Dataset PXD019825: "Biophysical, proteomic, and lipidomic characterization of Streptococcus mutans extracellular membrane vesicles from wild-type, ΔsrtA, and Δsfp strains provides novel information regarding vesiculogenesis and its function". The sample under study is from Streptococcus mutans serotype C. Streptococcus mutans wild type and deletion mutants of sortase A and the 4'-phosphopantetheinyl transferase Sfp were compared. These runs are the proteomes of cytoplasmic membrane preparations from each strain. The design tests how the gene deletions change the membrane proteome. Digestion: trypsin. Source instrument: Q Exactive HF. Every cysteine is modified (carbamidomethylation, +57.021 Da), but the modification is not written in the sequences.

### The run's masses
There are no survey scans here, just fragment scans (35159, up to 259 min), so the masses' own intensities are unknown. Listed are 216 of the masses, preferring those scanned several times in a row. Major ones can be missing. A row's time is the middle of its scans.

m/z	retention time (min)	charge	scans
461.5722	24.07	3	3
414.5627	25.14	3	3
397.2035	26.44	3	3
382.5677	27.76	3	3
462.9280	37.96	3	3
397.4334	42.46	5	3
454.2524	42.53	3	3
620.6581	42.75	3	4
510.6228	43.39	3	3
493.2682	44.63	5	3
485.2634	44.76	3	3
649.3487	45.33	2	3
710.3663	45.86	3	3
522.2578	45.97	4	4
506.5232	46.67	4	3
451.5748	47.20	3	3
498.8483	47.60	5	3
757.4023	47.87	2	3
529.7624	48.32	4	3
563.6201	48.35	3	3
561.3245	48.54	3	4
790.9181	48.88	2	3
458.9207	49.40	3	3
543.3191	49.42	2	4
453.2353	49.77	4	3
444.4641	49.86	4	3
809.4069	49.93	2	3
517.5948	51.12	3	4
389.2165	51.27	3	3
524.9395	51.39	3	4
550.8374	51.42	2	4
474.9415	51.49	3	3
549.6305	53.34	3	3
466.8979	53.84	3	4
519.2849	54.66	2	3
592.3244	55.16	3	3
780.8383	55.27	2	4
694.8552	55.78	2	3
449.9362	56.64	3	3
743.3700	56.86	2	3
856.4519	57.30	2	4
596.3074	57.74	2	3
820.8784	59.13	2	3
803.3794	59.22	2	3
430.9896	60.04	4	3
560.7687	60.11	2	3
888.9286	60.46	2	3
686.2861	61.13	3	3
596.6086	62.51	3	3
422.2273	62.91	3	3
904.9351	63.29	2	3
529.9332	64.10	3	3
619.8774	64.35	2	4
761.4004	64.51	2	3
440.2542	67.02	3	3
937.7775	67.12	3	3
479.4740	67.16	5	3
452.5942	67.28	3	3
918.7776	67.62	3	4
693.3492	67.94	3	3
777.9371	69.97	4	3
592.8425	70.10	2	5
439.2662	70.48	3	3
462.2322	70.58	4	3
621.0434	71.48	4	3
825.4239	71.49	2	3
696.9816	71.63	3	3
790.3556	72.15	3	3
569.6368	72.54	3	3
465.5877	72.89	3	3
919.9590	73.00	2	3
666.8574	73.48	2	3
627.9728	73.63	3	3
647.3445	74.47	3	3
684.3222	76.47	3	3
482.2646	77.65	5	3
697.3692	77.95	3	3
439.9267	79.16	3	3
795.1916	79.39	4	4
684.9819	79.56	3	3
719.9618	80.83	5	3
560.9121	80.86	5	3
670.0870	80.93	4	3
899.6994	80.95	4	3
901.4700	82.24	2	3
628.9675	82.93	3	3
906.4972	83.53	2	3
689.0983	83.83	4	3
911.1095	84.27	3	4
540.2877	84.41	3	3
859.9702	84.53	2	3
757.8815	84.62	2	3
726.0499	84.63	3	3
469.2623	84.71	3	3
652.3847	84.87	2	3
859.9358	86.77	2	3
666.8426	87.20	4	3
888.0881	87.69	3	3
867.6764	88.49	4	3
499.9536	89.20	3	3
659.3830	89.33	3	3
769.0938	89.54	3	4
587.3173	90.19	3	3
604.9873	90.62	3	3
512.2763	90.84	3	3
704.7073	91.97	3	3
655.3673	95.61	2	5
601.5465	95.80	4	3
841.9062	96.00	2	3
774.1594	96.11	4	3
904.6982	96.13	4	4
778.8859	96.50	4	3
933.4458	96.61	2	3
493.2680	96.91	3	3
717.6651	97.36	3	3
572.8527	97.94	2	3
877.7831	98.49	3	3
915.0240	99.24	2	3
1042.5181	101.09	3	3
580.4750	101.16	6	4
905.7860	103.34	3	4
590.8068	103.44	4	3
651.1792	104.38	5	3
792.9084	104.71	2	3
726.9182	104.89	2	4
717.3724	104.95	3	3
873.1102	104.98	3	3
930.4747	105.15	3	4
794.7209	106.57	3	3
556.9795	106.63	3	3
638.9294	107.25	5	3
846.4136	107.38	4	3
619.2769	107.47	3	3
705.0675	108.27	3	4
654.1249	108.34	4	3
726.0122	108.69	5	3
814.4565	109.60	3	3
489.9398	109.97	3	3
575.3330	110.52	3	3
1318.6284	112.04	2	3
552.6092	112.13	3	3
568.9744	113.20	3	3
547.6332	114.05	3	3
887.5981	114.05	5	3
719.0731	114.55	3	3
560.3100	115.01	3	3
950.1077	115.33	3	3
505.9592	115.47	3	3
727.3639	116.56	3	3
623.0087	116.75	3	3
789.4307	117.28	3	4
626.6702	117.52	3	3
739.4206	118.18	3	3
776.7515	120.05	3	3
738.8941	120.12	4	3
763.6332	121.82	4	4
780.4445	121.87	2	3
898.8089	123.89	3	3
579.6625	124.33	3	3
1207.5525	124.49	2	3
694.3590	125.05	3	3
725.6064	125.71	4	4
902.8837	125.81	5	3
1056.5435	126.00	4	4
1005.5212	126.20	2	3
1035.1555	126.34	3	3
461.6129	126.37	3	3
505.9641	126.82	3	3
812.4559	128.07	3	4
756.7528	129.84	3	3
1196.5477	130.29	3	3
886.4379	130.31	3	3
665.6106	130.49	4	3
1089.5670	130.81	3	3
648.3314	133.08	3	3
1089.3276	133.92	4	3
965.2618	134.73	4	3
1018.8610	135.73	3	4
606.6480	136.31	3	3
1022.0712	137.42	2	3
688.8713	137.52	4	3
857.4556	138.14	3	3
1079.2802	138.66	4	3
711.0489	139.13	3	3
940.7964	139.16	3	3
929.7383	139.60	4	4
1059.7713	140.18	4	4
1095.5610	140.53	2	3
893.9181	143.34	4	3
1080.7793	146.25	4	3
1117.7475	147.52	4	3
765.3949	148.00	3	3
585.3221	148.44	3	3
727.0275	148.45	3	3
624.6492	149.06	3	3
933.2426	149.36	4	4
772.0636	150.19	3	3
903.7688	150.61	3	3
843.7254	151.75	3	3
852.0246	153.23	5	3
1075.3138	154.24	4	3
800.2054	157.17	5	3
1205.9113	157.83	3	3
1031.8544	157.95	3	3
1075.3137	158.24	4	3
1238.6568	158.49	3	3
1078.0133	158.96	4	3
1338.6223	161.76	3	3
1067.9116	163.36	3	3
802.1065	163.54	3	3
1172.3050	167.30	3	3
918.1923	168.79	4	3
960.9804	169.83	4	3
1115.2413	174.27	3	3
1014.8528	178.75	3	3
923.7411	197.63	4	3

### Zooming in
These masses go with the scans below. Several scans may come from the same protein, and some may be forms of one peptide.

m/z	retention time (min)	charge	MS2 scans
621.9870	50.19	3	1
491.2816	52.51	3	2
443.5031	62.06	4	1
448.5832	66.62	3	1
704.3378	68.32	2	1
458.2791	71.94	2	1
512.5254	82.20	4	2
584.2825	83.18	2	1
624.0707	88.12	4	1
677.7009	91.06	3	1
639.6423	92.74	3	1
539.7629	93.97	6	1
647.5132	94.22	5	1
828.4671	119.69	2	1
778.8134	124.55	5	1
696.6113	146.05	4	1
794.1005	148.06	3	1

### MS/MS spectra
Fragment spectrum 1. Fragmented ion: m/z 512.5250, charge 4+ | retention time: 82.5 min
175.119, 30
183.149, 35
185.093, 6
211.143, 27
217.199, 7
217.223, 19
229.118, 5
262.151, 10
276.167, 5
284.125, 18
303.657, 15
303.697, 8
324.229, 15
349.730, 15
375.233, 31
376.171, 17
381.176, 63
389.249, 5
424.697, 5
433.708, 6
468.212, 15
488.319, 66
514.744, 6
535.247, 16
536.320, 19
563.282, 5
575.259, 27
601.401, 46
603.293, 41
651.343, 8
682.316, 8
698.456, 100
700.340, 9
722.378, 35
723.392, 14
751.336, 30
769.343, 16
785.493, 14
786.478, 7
Ion assignments: 175.119 is y1; 262.151 is y2; 375.233 is y3; 488.319 is y4; 601.401 is y5; 698.456 is y6; 349.730 is y6^2; 785.493 is y7; 535.247 is b4; 682.316 is b5; 769.343 is b6; 433.708 is b7^2; 575.259 is b10^2; 751.336 is b6-H2O; 376.171 is b6-H2O^2; 424.697 is b7-H2O^2; 183.149 is internal PL-CO; 185.093 is internal SP; 211.143 is internal PL; 229.118 is internal DL; 284.125 is internal PAD; 324.229 is internal PLI; 381.176 is internal PPAD
Suggested sequence: HM[Oxidation]HLFSPPADLSPLILSR
Probability: 99%
Source protein: DUF2207 domain-containing protein (IGS65_006605, A0AAX1K1E8)

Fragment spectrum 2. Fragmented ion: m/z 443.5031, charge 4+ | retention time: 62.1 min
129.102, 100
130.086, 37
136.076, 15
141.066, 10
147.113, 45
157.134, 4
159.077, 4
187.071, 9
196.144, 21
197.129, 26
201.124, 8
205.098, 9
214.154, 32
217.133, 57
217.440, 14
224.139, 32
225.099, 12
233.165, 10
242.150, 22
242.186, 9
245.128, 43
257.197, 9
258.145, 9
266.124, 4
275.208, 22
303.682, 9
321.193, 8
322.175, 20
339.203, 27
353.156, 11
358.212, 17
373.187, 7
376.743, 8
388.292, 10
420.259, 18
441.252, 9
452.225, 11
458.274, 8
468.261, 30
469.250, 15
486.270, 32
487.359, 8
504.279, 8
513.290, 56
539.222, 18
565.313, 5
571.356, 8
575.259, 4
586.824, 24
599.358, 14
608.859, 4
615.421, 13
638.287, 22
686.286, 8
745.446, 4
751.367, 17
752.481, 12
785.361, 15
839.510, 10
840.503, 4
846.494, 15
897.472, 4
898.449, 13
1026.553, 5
Ion assignments: 147.113 is y1; 275.208 is y2; 388.292 is y3; 487.359 is y4; 615.421 is y5; 752.481 is y6; 376.743 is y6^2; 839.510 is y7; 420.259 is y7^2; 513.290 is y9^2; 586.824 is y10^2; 242.150 is b2; 339.203 is b3; 486.270 is b4; 599.358 is b5; 129.102 is y1-H2O; 130.086 is y1-NH3; 257.197 is y2-H2O; 224.139 is b2-H2O; 321.193 is b3-H2O; 322.175 is b3-NH3; 468.261 is b4-H2O; 214.154 is a2; 458.274 is a4; 159.077 is internal GE-CO; 187.071 is internal GE; 205.098 is internal FG; 217.133 is internal PF-CO; 225.099 is internal SH; 242.186 is internal LK; 245.128 is internal PF; 266.124 is internal HQ; 353.156 is internal SHQ; 358.212 is internal LPF; 452.225 is internal SHQV
Suggested sequence: QLPFLFGESHQVLKK
Probability: 99%
Source protein: ATP phosphoribosyltransferase regulatory subunit (hisZ, Q8DTQ5)

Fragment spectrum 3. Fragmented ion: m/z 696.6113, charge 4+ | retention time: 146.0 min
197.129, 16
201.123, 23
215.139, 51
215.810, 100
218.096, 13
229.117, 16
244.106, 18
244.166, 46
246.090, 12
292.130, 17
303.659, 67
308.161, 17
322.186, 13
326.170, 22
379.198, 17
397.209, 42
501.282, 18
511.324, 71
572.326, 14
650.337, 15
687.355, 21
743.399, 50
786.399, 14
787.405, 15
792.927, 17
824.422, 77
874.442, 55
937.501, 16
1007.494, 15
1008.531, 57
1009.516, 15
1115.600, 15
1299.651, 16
Ion assignments: 322.186 is y2; 572.326 is y4; 687.355 is y5; 824.422 is y6; 937.501 is y7; 1008.531 is y8; 1299.651 is y10; 650.337 is y10^2; 326.170 is b3-H2O; 397.209 is b4-H2O; 215.139 is a2
Suggested sequence: ELTAIGWALDIDSVYQAIHDHIRF
Probability: 90%
Source protein: ATP phosphoribosyltransferase regulatory subunit (hisZ, Q8DTQ5)

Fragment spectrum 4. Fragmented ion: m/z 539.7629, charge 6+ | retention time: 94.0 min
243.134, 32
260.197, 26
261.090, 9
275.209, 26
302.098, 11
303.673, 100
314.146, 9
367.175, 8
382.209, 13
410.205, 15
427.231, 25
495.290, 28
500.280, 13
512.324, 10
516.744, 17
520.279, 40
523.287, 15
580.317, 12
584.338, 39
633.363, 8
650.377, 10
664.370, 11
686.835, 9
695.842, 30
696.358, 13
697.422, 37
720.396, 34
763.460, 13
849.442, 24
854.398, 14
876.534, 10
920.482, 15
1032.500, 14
Ion assignments: 275.209 is y2; 650.377 is y5; 695.842 is y11^2; 243.134 is b2; 520.279 is y4-NH3; 633.363 is y5-NH3; 686.835 is y11-H2O^2; 302.098 is internal ADD
Suggested sequence: IETPTLEHFEVFADDVSSEHYHLFDKK
Probability: 60%
Source protein: ATP phosphoribosyltransferase regulatory subunit (hisZ, Q8DTQ5), if the peptide is right

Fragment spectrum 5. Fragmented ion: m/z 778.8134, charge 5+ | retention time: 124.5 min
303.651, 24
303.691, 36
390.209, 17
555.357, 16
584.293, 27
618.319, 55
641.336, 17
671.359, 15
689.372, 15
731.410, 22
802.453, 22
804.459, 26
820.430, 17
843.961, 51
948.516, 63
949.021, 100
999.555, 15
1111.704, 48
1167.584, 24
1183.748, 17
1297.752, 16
Ion assignments: 1111.704 is y10; 1297.752 is y12; 948.516 is y17^2; 689.372 is b6; 802.453 is b7; 1167.584 is b10; 584.293 is b10^2; 671.359 is b6-H2O; 949.021 is y17^2 iso1
Suggested sequence: LHHVTTIYSDIAELNWTPISDWDAPLDKVVLTVK
Probability: 60%
Source protein: DUF2207 domain-containing protein (IGS65_006605, A0AAX1K1E8), if the peptide is right

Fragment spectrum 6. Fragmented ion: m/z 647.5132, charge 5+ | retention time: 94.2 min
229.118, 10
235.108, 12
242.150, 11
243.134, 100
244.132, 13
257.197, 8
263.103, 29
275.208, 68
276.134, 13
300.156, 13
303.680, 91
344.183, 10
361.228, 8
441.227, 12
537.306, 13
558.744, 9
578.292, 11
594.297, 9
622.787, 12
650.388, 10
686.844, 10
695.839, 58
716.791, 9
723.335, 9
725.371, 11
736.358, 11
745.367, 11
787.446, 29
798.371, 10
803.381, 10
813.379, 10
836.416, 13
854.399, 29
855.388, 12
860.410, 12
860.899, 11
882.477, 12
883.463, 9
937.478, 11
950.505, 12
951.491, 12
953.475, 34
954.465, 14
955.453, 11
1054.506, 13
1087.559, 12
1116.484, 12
Ion assignments: 275.208 is y2; 537.306 is y4; 650.388 is y5; 787.446 is y6; 950.505 is y7; 1087.559 is y8; 695.839 is y11^2; 745.367 is y12^2; 860.410 is y14^2; 243.134 is b2; 344.183 is b3; 441.227 is b4; 257.197 is y2-H2O; 686.844 is y11-H2O^2; 736.358 is y12-H2O^2; 229.118 is internal EV; 235.108 is internal FD-CO; 263.103 is internal FD; 300.156 is internal TPT; 578.292 is internal PTLEH
Suggested sequence: IETPTLEHFEVFADDVSSEHYHLFDKK
Probability: 90%
Source protein: ATP phosphoribosyltransferase regulatory subunit (hisZ, Q8DTQ5)

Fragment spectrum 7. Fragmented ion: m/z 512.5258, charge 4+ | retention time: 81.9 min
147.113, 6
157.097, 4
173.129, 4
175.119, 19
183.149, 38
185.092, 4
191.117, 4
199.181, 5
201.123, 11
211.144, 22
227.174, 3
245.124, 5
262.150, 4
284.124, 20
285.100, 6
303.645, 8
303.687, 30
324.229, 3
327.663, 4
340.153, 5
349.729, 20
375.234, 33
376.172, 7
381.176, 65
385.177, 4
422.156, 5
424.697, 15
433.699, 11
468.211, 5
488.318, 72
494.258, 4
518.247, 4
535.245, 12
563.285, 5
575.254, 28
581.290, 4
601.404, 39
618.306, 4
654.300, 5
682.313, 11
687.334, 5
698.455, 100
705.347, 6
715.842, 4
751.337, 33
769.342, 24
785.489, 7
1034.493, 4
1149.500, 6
The same precursor as scan 1. Recurring here: that scan's y1, y2, y3, y4, y5, y6, y6^2 and y7.
Ion assignments: 175.119 is y1; 262.150 is y2; 375.234 is y3; 488.318 is y4; 601.404 is y5; 698.455 is y6; 349.729 is y6^2; 785.489 is y7; 285.100 is b2; 422.156 is b3; 535.245 is b4; 682.313 is b5; 769.342 is b6; 385.177 is b6^2; 433.699 is b7^2; 1034.493 is b9; 1149.500 is b10; 575.254 is b10^2; 245.124 is y2-NH3; 705.347 is b6-CH4SO; 751.337 is b6-H2O; 376.172 is b6-H2O^2; 424.697 is b7-H2O^2; 157.097 is internal SP-CO; 173.129 is internal LS-CO; 183.149 is internal PL-CO; 185.092 is internal SP; 199.181 is internal LI-CO; 201.123 is internal LS; 211.144 is internal PL; 227.174 is internal LI; 284.124 is internal PAD; 324.229 is internal PLI; 381.176 is internal PPAD; 494.258 is internal PPADL; 581.290 is internal PPADLS
Suggested sequence: HM[Oxidation]HLFSPPADLSPLILSR
Probability: 99%
Source protein: DUF2207 domain-containing protein (IGS65_006605, A0AAX1K1E8)

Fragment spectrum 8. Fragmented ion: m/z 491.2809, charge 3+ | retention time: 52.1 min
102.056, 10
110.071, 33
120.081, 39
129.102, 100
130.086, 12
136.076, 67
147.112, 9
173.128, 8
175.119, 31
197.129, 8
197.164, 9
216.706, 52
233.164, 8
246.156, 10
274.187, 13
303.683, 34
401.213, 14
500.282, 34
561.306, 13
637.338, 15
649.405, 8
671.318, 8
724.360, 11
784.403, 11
Ion assignments: 147.112 is y1; 561.306 is y5; 724.360 is y6; 649.405 is b5; 129.102 is y1-H2O; 130.086 is y1-NH3; 120.081 is Imm-F; 136.076 is Imm-Y
Suggested sequence: KFLIFVYGDNKK
Probability: 90%
Source protein: DUF2207 domain-containing protein (IGS65_006605, A0AAX1K1E8)

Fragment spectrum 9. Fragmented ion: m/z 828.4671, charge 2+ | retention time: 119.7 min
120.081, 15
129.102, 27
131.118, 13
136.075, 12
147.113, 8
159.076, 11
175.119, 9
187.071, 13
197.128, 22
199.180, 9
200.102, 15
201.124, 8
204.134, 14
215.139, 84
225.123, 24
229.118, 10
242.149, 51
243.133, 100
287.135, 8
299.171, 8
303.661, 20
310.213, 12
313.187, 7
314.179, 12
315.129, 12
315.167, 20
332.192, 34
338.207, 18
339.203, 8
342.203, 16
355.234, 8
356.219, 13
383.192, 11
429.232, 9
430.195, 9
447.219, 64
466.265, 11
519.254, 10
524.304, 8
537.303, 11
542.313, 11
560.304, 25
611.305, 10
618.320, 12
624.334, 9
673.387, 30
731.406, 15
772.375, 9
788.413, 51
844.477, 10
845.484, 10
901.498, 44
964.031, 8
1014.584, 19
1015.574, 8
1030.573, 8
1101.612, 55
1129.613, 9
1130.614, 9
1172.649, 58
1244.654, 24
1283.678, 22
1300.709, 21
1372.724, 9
Ion assignments: 147.113 is y1; 204.134 is y2; 332.192 is y3; 447.219 is y4; 560.304 is y5; 673.387 is y6; 788.413 is y7; 901.498 is y8; 1014.584 is y9; 1101.612 is y10; 1172.649 is y11; 1300.709 is y12; 243.133 is b2; 356.219 is b3; 129.102 is y1-H2O; 314.179 is y3-H2O; 315.167 is y3-NH3; 430.195 is y4-NH3; 1283.678 is y12-NH3; 225.123 is b2-H2O; 338.207 is b3-H2O; 466.265 is b4-H2O; 537.303 is b5-H2O; 624.334 is b6-H2O; 215.139 is a2; 159.076 is internal AS; 200.102 is internal QA; 201.124 is internal SL; 229.118 is internal LD; 242.149 is internal IQ; 287.135 is internal QAS; 313.187 is internal IQA; 342.203 is internal LLD; 355.234 is internal LIQ; 429.232 is internal SLLD
Suggested sequence: ELIQASLLDLIDQGK
Probability: 99%
Source protein: DUF2207 domain-containing protein (IGS65_006605, A0AAX1K1E8)
Likely interfering peptide: GEQLEAAINALKNGEVLLVENTR, 3+, precursor 827.78. Ions: 175.119 is y1; 187.071 is b2; 315.129 is b3; 519.254 is y4; 618.320 is y5; 731.406 is y6; 1129.613 is y10

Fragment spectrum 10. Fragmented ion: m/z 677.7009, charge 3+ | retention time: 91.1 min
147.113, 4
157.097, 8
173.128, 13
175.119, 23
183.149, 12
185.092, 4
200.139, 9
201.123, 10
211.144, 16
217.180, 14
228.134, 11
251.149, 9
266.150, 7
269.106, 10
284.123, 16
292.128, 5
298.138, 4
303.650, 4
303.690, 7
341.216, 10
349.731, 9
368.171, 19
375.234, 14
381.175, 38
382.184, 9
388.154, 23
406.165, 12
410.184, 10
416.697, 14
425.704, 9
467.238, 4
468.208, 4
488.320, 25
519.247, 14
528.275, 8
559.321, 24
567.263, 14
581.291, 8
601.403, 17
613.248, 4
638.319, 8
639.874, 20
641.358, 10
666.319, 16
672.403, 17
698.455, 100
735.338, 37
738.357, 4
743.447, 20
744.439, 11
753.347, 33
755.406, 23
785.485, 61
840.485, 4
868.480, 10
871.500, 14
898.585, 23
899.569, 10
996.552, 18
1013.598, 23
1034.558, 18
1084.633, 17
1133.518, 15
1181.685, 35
Against scan 1, this peptide measures about 15.99 Da lighter. Shared peaks include scan 1's y1, y3, y4, y5, y6, y6^2 and y7. Moved by the same mass, divided by the ion's charge: that scan's b4 to 519.247, b5 to 666.319, b6 to 753.347, b7^2 to 425.704, b10^2 to 567.263.
Ion assignments: 175.119 is y1; 375.234 is y3; 488.320 is y4; 601.403 is y5; 698.455 is y6; 349.731 is y6^2; 785.485 is y7; 1013.598 is y9; 1084.633 is y10; 1181.685 is y11; 639.874 is y12^2; 269.106 is b2; 406.165 is b3; 519.247 is b4; 666.319 is b5; 753.347 is b6; 425.704 is b7^2; 1133.518 is b10; 567.263 is b10^2; 341.216 is y6-NH3^2; 388.154 is b3-H2O; 735.338 is b6-H2O; 368.171 is b6-H2O^2; 416.697 is b7-H2O^2; 638.319 is a5; 157.097 is internal SP-CO; 173.128 is internal LS-CO; 183.149 is internal PL-CO; 185.092 is internal SP; 201.123 is internal LS; 211.144 is internal PL; 251.149 is internal HL; 266.150 is internal PPA; 284.123 is internal PAD; 381.175 is internal PPAD; 581.291 is internal PPADLS
Suggested sequence: HMHLFSPPADLSPLILSR
Probability: 99%
Source protein: DUF2207 domain-containing protein (IGS65_006605, A0AAX1K1E8)
Likely interfering peptide: LREEINLQYQALGEVVR, 3+, precursor 677.37. Ions: 528.275 is b4; 559.321 is y5; 641.358 is b5; 672.403 is y6; 755.406 is b6; 871.500 is y8; 996.552 is b8; 1034.558 is y9

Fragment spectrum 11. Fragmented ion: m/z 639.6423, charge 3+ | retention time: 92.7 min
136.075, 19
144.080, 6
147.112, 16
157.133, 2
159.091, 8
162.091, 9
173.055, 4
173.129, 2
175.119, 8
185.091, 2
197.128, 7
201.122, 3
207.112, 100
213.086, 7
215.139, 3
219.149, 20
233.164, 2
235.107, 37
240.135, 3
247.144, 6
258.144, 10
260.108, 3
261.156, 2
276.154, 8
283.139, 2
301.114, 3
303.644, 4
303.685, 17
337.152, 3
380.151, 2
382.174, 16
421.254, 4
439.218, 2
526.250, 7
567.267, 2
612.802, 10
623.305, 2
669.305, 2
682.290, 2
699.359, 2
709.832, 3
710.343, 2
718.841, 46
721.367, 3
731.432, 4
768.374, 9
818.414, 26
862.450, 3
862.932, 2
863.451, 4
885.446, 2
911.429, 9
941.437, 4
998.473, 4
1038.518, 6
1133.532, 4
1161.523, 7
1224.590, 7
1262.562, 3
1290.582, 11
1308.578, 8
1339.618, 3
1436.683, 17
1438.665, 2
Ion assignments: 147.112 is y1; 276.154 is y2; 439.218 is y3; 526.250 is y4; 768.374 is y6; 1038.518 is y8; 1224.590 is y9; 612.802 is y9^2; 1339.618 is y10; 1436.683 is y11; 718.841 is y11^2; 235.107 is b2; 382.174 is b3; 258.144 is y2-H2O; 709.832 is y11-H2O^2; 623.305 is b10-NH3^2; 207.112 is a2; 185.091 is internal PD-CO; 197.128 is internal VP; 213.086 is internal PD; 219.149 is internal FV-CO; 247.144 is internal FV; 669.305 is internal PDWNR; 136.075 is Imm-Y; 159.091 is Imm-W
Suggested sequence: SFFVPDWNRLESYEK
Probability: 99%
Source protein: DUF2207 domain-containing protein (IGS65_006605, A0AAX1K1E8)

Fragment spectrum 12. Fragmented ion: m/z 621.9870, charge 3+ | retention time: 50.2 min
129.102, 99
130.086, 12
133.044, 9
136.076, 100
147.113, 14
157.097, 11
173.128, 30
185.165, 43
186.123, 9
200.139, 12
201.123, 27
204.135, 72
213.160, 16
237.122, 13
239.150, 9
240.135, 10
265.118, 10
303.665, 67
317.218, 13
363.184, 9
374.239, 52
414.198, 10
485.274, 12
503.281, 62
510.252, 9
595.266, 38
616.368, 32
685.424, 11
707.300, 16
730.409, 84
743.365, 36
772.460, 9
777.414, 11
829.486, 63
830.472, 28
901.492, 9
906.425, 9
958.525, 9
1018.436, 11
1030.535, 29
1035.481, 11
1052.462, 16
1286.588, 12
Ion assignments: 147.113 is y1; 204.135 is y2; 317.218 is y3; 374.239 is y4; 503.281 is y5; 616.368 is y6; 730.409 is y7; 829.486 is y8; 958.525 is y9; 201.123 is b2; 743.365 is b7; 906.425 is b8; 1035.481 is b9; 129.102 is y1-H2O; 130.086 is y1-NH3; 186.123 is y2-H2O; 485.274 is y5-H2O; 363.184 is b7-H2O^2; 1018.436 is b9-NH3; 173.128 is a2; 414.198 is internal NIEG; 136.076 is Imm-Y
Suggested sequence: VTQKN[Deamidated]GNYEVNIEGLGK
Probability: 70%
Not ruled out: VTQKNGN[Deamidated]YEVNIEGLGK, probability 25%; VTQ[Deamidated]KNGNYEVNIEGLGK, probability 5%
Same sequence; the site is what is uncertain.
Source protein: DUF2207 domain-containing protein (IGS65_006605, A0AAX1K1E8)

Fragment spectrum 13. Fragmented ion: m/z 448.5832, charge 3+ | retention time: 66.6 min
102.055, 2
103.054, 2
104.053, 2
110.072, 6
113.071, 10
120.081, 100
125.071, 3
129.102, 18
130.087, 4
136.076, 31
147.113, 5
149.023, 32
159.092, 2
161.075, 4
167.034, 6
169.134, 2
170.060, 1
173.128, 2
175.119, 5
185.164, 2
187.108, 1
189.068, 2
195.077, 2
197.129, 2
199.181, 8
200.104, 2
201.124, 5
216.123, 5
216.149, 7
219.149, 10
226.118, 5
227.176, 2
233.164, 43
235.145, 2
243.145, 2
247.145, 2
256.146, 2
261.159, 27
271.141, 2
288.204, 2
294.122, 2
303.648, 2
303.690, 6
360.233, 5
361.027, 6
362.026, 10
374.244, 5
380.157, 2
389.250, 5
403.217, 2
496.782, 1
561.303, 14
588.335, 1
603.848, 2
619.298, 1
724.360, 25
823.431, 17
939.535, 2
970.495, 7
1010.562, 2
Compared with scan 8, the neutral mass is about 128.09 Da lighter. The peaks in common include that scan's y1, y5 and y6.
Ion assignments: 147.113 is y1; 389.250 is y3; 561.303 is y5; 724.360 is y6; 823.431 is y7; 970.495 is y8; 261.159 is b2; 374.244 is b3; 129.102 is y1-H2O; 130.087 is y1-NH3; 403.217 is y7-H2O^2; 233.164 is a2; 199.181 is internal LI-CO; 219.149 is internal FV-CO; 227.176 is internal LI; 243.145 is internal NK; 247.145 is internal FV; 120.081 is Imm-F; 136.076 is Imm-Y
Suggested sequence: FLIFVYGDNKK
Probability: 99%
Source protein: DUF2207 domain-containing protein (IGS65_006605, A0AAX1K1E8)

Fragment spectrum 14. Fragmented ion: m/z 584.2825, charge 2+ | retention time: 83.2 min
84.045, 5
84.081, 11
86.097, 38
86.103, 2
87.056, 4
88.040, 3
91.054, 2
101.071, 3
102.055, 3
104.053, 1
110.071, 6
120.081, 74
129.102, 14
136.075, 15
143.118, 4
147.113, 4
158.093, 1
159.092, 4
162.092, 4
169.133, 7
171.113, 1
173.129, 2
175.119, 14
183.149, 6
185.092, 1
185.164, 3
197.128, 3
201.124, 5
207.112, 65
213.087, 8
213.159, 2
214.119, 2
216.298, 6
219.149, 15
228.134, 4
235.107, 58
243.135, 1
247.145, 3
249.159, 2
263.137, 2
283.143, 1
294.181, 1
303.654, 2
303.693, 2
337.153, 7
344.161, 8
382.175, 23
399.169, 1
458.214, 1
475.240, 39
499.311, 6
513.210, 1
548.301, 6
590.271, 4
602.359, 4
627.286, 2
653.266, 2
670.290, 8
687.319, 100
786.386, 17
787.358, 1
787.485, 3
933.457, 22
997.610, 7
Compared with scan 11, the neutral mass is about 749.35 Da lighter. Recurring here: that scan's b2 and b3. Moved by the same mass, divided by the ion's charge: scan 11's y9 to 475.240 (y3 here), y10 to 590.271 (y4 here), y11 to 687.319 (y5 here), y11^2 to 344.161 (y5^2 here).
Ion assignments: 175.119 is y1; 475.240 is y3; 590.271 is y4; 687.319 is y5; 344.161 is y5^2; 786.386 is y6; 933.457 is y7; 235.107 is b2; 382.175 is b3; 158.093 is y1-NH3; 458.214 is y3-NH3; 670.290 is y5-NH3; 207.112 is a2; 169.133 is internal VP-CO; 185.092 is internal PD-CO; 197.128 is internal VP; 213.087 is internal PD; 219.149 is internal FV-CO; 247.145 is internal FV; 399.169 is internal PDW; 513.210 is internal PDWN; 87.056 is Imm-N; 88.040 is Imm-D; 120.081 is Imm-F; 159.092 is Imm-W
Suggested sequence: SFFVPDWNR
Probability: 99%
Source protein: DUF2207 domain-containing protein (IGS65_006605, A0AAX1K1E8)

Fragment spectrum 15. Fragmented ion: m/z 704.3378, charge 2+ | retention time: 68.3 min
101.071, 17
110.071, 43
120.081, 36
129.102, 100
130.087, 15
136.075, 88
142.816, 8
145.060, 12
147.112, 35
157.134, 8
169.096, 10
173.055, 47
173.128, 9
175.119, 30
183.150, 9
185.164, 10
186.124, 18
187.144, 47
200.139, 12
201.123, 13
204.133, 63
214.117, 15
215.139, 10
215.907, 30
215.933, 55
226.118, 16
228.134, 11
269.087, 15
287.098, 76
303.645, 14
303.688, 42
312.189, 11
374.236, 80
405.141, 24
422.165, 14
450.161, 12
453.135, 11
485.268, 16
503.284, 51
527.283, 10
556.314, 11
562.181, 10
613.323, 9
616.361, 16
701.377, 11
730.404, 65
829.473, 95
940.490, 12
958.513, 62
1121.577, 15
Ion assignments: 147.112 is y1; 204.133 is y2; 374.236 is y4; 503.284 is y5; 616.361 is y6; 730.404 is y7; 829.473 is y8; 958.513 is y9; 1121.577 is y10; 173.055 is b2; 287.098 is b3; 450.161 is b4; 129.102 is y1-H2O; 130.087 is y1-NH3; 186.124 is y2-H2O; 485.268 is y5-H2O; 269.087 is b3-H2O; 562.181 is b5-NH3; 145.060 is a2; 422.165 is a4; 200.139 is internal NI-CO; 214.117 is internal VN; 228.134 is internal NI; 136.075 is Imm-Y
Suggested sequence: N[Deamidated]GNYEVNIEGLGK
Probability: 95%
Source protein: DUF2207 domain-containing protein (IGS65_006605, A0AAX1K1E8)

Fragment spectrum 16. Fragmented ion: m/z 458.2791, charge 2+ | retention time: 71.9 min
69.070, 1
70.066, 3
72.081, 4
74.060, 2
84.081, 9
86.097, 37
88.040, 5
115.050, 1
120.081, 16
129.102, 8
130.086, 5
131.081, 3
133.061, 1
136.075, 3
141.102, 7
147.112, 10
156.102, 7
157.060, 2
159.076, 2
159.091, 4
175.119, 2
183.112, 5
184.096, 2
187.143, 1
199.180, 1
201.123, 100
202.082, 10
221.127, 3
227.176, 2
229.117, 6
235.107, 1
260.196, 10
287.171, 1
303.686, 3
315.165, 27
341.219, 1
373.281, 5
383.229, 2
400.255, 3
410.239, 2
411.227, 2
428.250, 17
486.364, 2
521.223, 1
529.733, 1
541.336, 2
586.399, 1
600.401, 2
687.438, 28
Ion assignments: 147.112 is y1; 260.196 is y2; 373.281 is y3; 486.364 is y4; 600.401 is y5; 687.438 is y6; 229.117 is b2; 129.102 is y1-H2O; 130.086 is y1-NH3; 88.040 is a1; 201.123 is a2; 199.180 is internal LL-CO; 202.082 is internal SN; 227.176 is internal LL; 315.165 is internal ISN; 341.219 is internal NLL; 428.250 is internal ISNL; 84.081 is Imm-K-NH3; 86.097 is Imm-L/I
Suggested sequence: DISNLLIK
Probability: 99%
Source protein: ATP phosphoribosyltransferase regulatory subunit (hisZ, Q8DTQ5)

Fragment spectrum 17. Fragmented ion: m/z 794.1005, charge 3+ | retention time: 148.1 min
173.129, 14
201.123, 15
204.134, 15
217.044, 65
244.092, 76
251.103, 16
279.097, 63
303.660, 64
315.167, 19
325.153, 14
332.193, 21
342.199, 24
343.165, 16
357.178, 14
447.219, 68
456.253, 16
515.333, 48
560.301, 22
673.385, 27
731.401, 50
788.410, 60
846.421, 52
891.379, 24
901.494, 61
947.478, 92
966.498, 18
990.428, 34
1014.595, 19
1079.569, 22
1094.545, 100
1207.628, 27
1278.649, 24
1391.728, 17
Ion assignments: 204.134 is y2; 332.193 is y3; 447.219 is y4; 560.301 is y5; 673.385 is y6; 788.410 is y7; 901.494 is y8; 1014.595 is y9; 279.097 is b2; 966.498 is b8; 1079.569 is b9; 1207.628 is b10; 1278.649 is b11; 315.167 is y3-NH3; 251.103 is a2; 342.199 is internal LLD; 357.178 is internal IDQ
Suggested sequence: YDLGFKELIQASLLDLIDQGK via the M+1 peak
Probability: 99%
Source protein: DUF2207 domain-containing protein (IGS65_006605, A0AAX1K1E8)

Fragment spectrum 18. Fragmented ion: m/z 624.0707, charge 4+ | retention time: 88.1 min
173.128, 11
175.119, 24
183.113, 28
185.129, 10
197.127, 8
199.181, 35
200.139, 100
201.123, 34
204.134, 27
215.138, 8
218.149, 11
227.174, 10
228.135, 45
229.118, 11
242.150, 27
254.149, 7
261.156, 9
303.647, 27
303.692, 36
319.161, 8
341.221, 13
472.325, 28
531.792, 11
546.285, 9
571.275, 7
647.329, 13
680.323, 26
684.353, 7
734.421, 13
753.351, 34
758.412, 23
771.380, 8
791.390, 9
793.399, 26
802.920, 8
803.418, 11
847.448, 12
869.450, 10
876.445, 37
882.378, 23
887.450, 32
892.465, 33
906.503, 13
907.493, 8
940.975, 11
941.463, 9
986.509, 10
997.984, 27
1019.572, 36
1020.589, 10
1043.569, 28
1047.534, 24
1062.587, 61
Ion assignments: 175.119 is y1; 472.325 is y4; 734.421 is y6; 1047.534 is y9; 802.920 is y13^2; 876.445 is y14^2; 940.975 is y15^2; 997.984 is y16^2; 228.135 is b2; 200.139 is a2; 803.418 is y13^2 iso1
Suggested sequence: NITGLNEFTHRYPSEFN[Deamidated]ALIR
Probability: 90%
Source protein: ATP phosphoribosyltransferase regulatory subunit (hisZ, Q8DTQ5)

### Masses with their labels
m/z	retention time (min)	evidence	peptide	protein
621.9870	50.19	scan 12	VTQKN[Deamidated]GNYEVNIEGLGK (site uncertain)	DUF2207 domain-containing protein (A0AAX1K1E8)
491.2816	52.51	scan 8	KFLIFVYGDNKK	DUF2207 domain-containing protein (A0AAX1K1E8)
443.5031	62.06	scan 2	QLPFLFGESHQVLKK	hisZ
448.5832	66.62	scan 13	FLIFVYGDNKK	DUF2207 domain-containing protein (A0AAX1K1E8)
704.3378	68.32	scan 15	N[Deamidated]GNYEVNIEGLGK	DUF2207 domain-containing protein (A0AAX1K1E8)
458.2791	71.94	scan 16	DISNLLIK	hisZ
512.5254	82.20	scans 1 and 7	HM[Oxidation]HLFSPPADLSPLILSR	DUF2207 domain-containing protein (A0AAX1K1E8)
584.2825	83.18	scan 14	SFFVPDWNR	DUF2207 domain-containing protein (A0AAX1K1E8)
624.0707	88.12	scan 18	NITGLNEFTHRYPSEFN[Deamidated]ALIR	hisZ
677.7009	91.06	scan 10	HMHLFSPPADLSPLILSR	DUF2207 domain-containing protein (A0AAX1K1E8)
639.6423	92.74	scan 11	SFFVPDWNRLESYEK	DUF2207 domain-containing protein (A0AAX1K1E8)
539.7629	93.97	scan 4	IETPTLEHFEVFADDVSSEHYHLFDKK (uncertain)	hisZ, if the peptide is right
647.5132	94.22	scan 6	IETPTLEHFEVFADDVSSEHYHLFDKK	hisZ
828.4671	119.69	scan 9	ELIQASLLDLIDQGK	DUF2207 domain-containing protein (A0AAX1K1E8)
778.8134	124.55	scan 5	LHHVTTIYSDIAELNWTPISDWDAPLDKVVLTVK (uncertain)	DUF2207 domain-containing protein (A0AAX1K1E8), if the peptide is right
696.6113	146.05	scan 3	ELTAIGWALDIDSVYQAIHDHIRF	hisZ
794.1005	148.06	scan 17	YDLGFKELIQASLLDLIDQGK via the M+1 peak	DUF2207 domain-containing protein (A0AAX1K1E8)

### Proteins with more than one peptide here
- Scans 1, 7, 8, 9, 10, 11, 12, 13, 14, 15 and 17: 9 peptides of DUF2207 domain-containing protein (IGS65_006605, A0AAX1K1E8). These scans cover residues 189-205, 286-303, 323-343 and 352-378 of its 633 residues. Scan 5 may belong here too.
- Scans 2, 3, 6, 16 and 18: 5 peptides of ATP phosphoribosyltransferase regulatory subunit (hisZ, Q8DTQ5). These scans cover residues 27-34, 40-66, 185-220 and 297-320 of its 320 residues. Scan 4 may belong here too.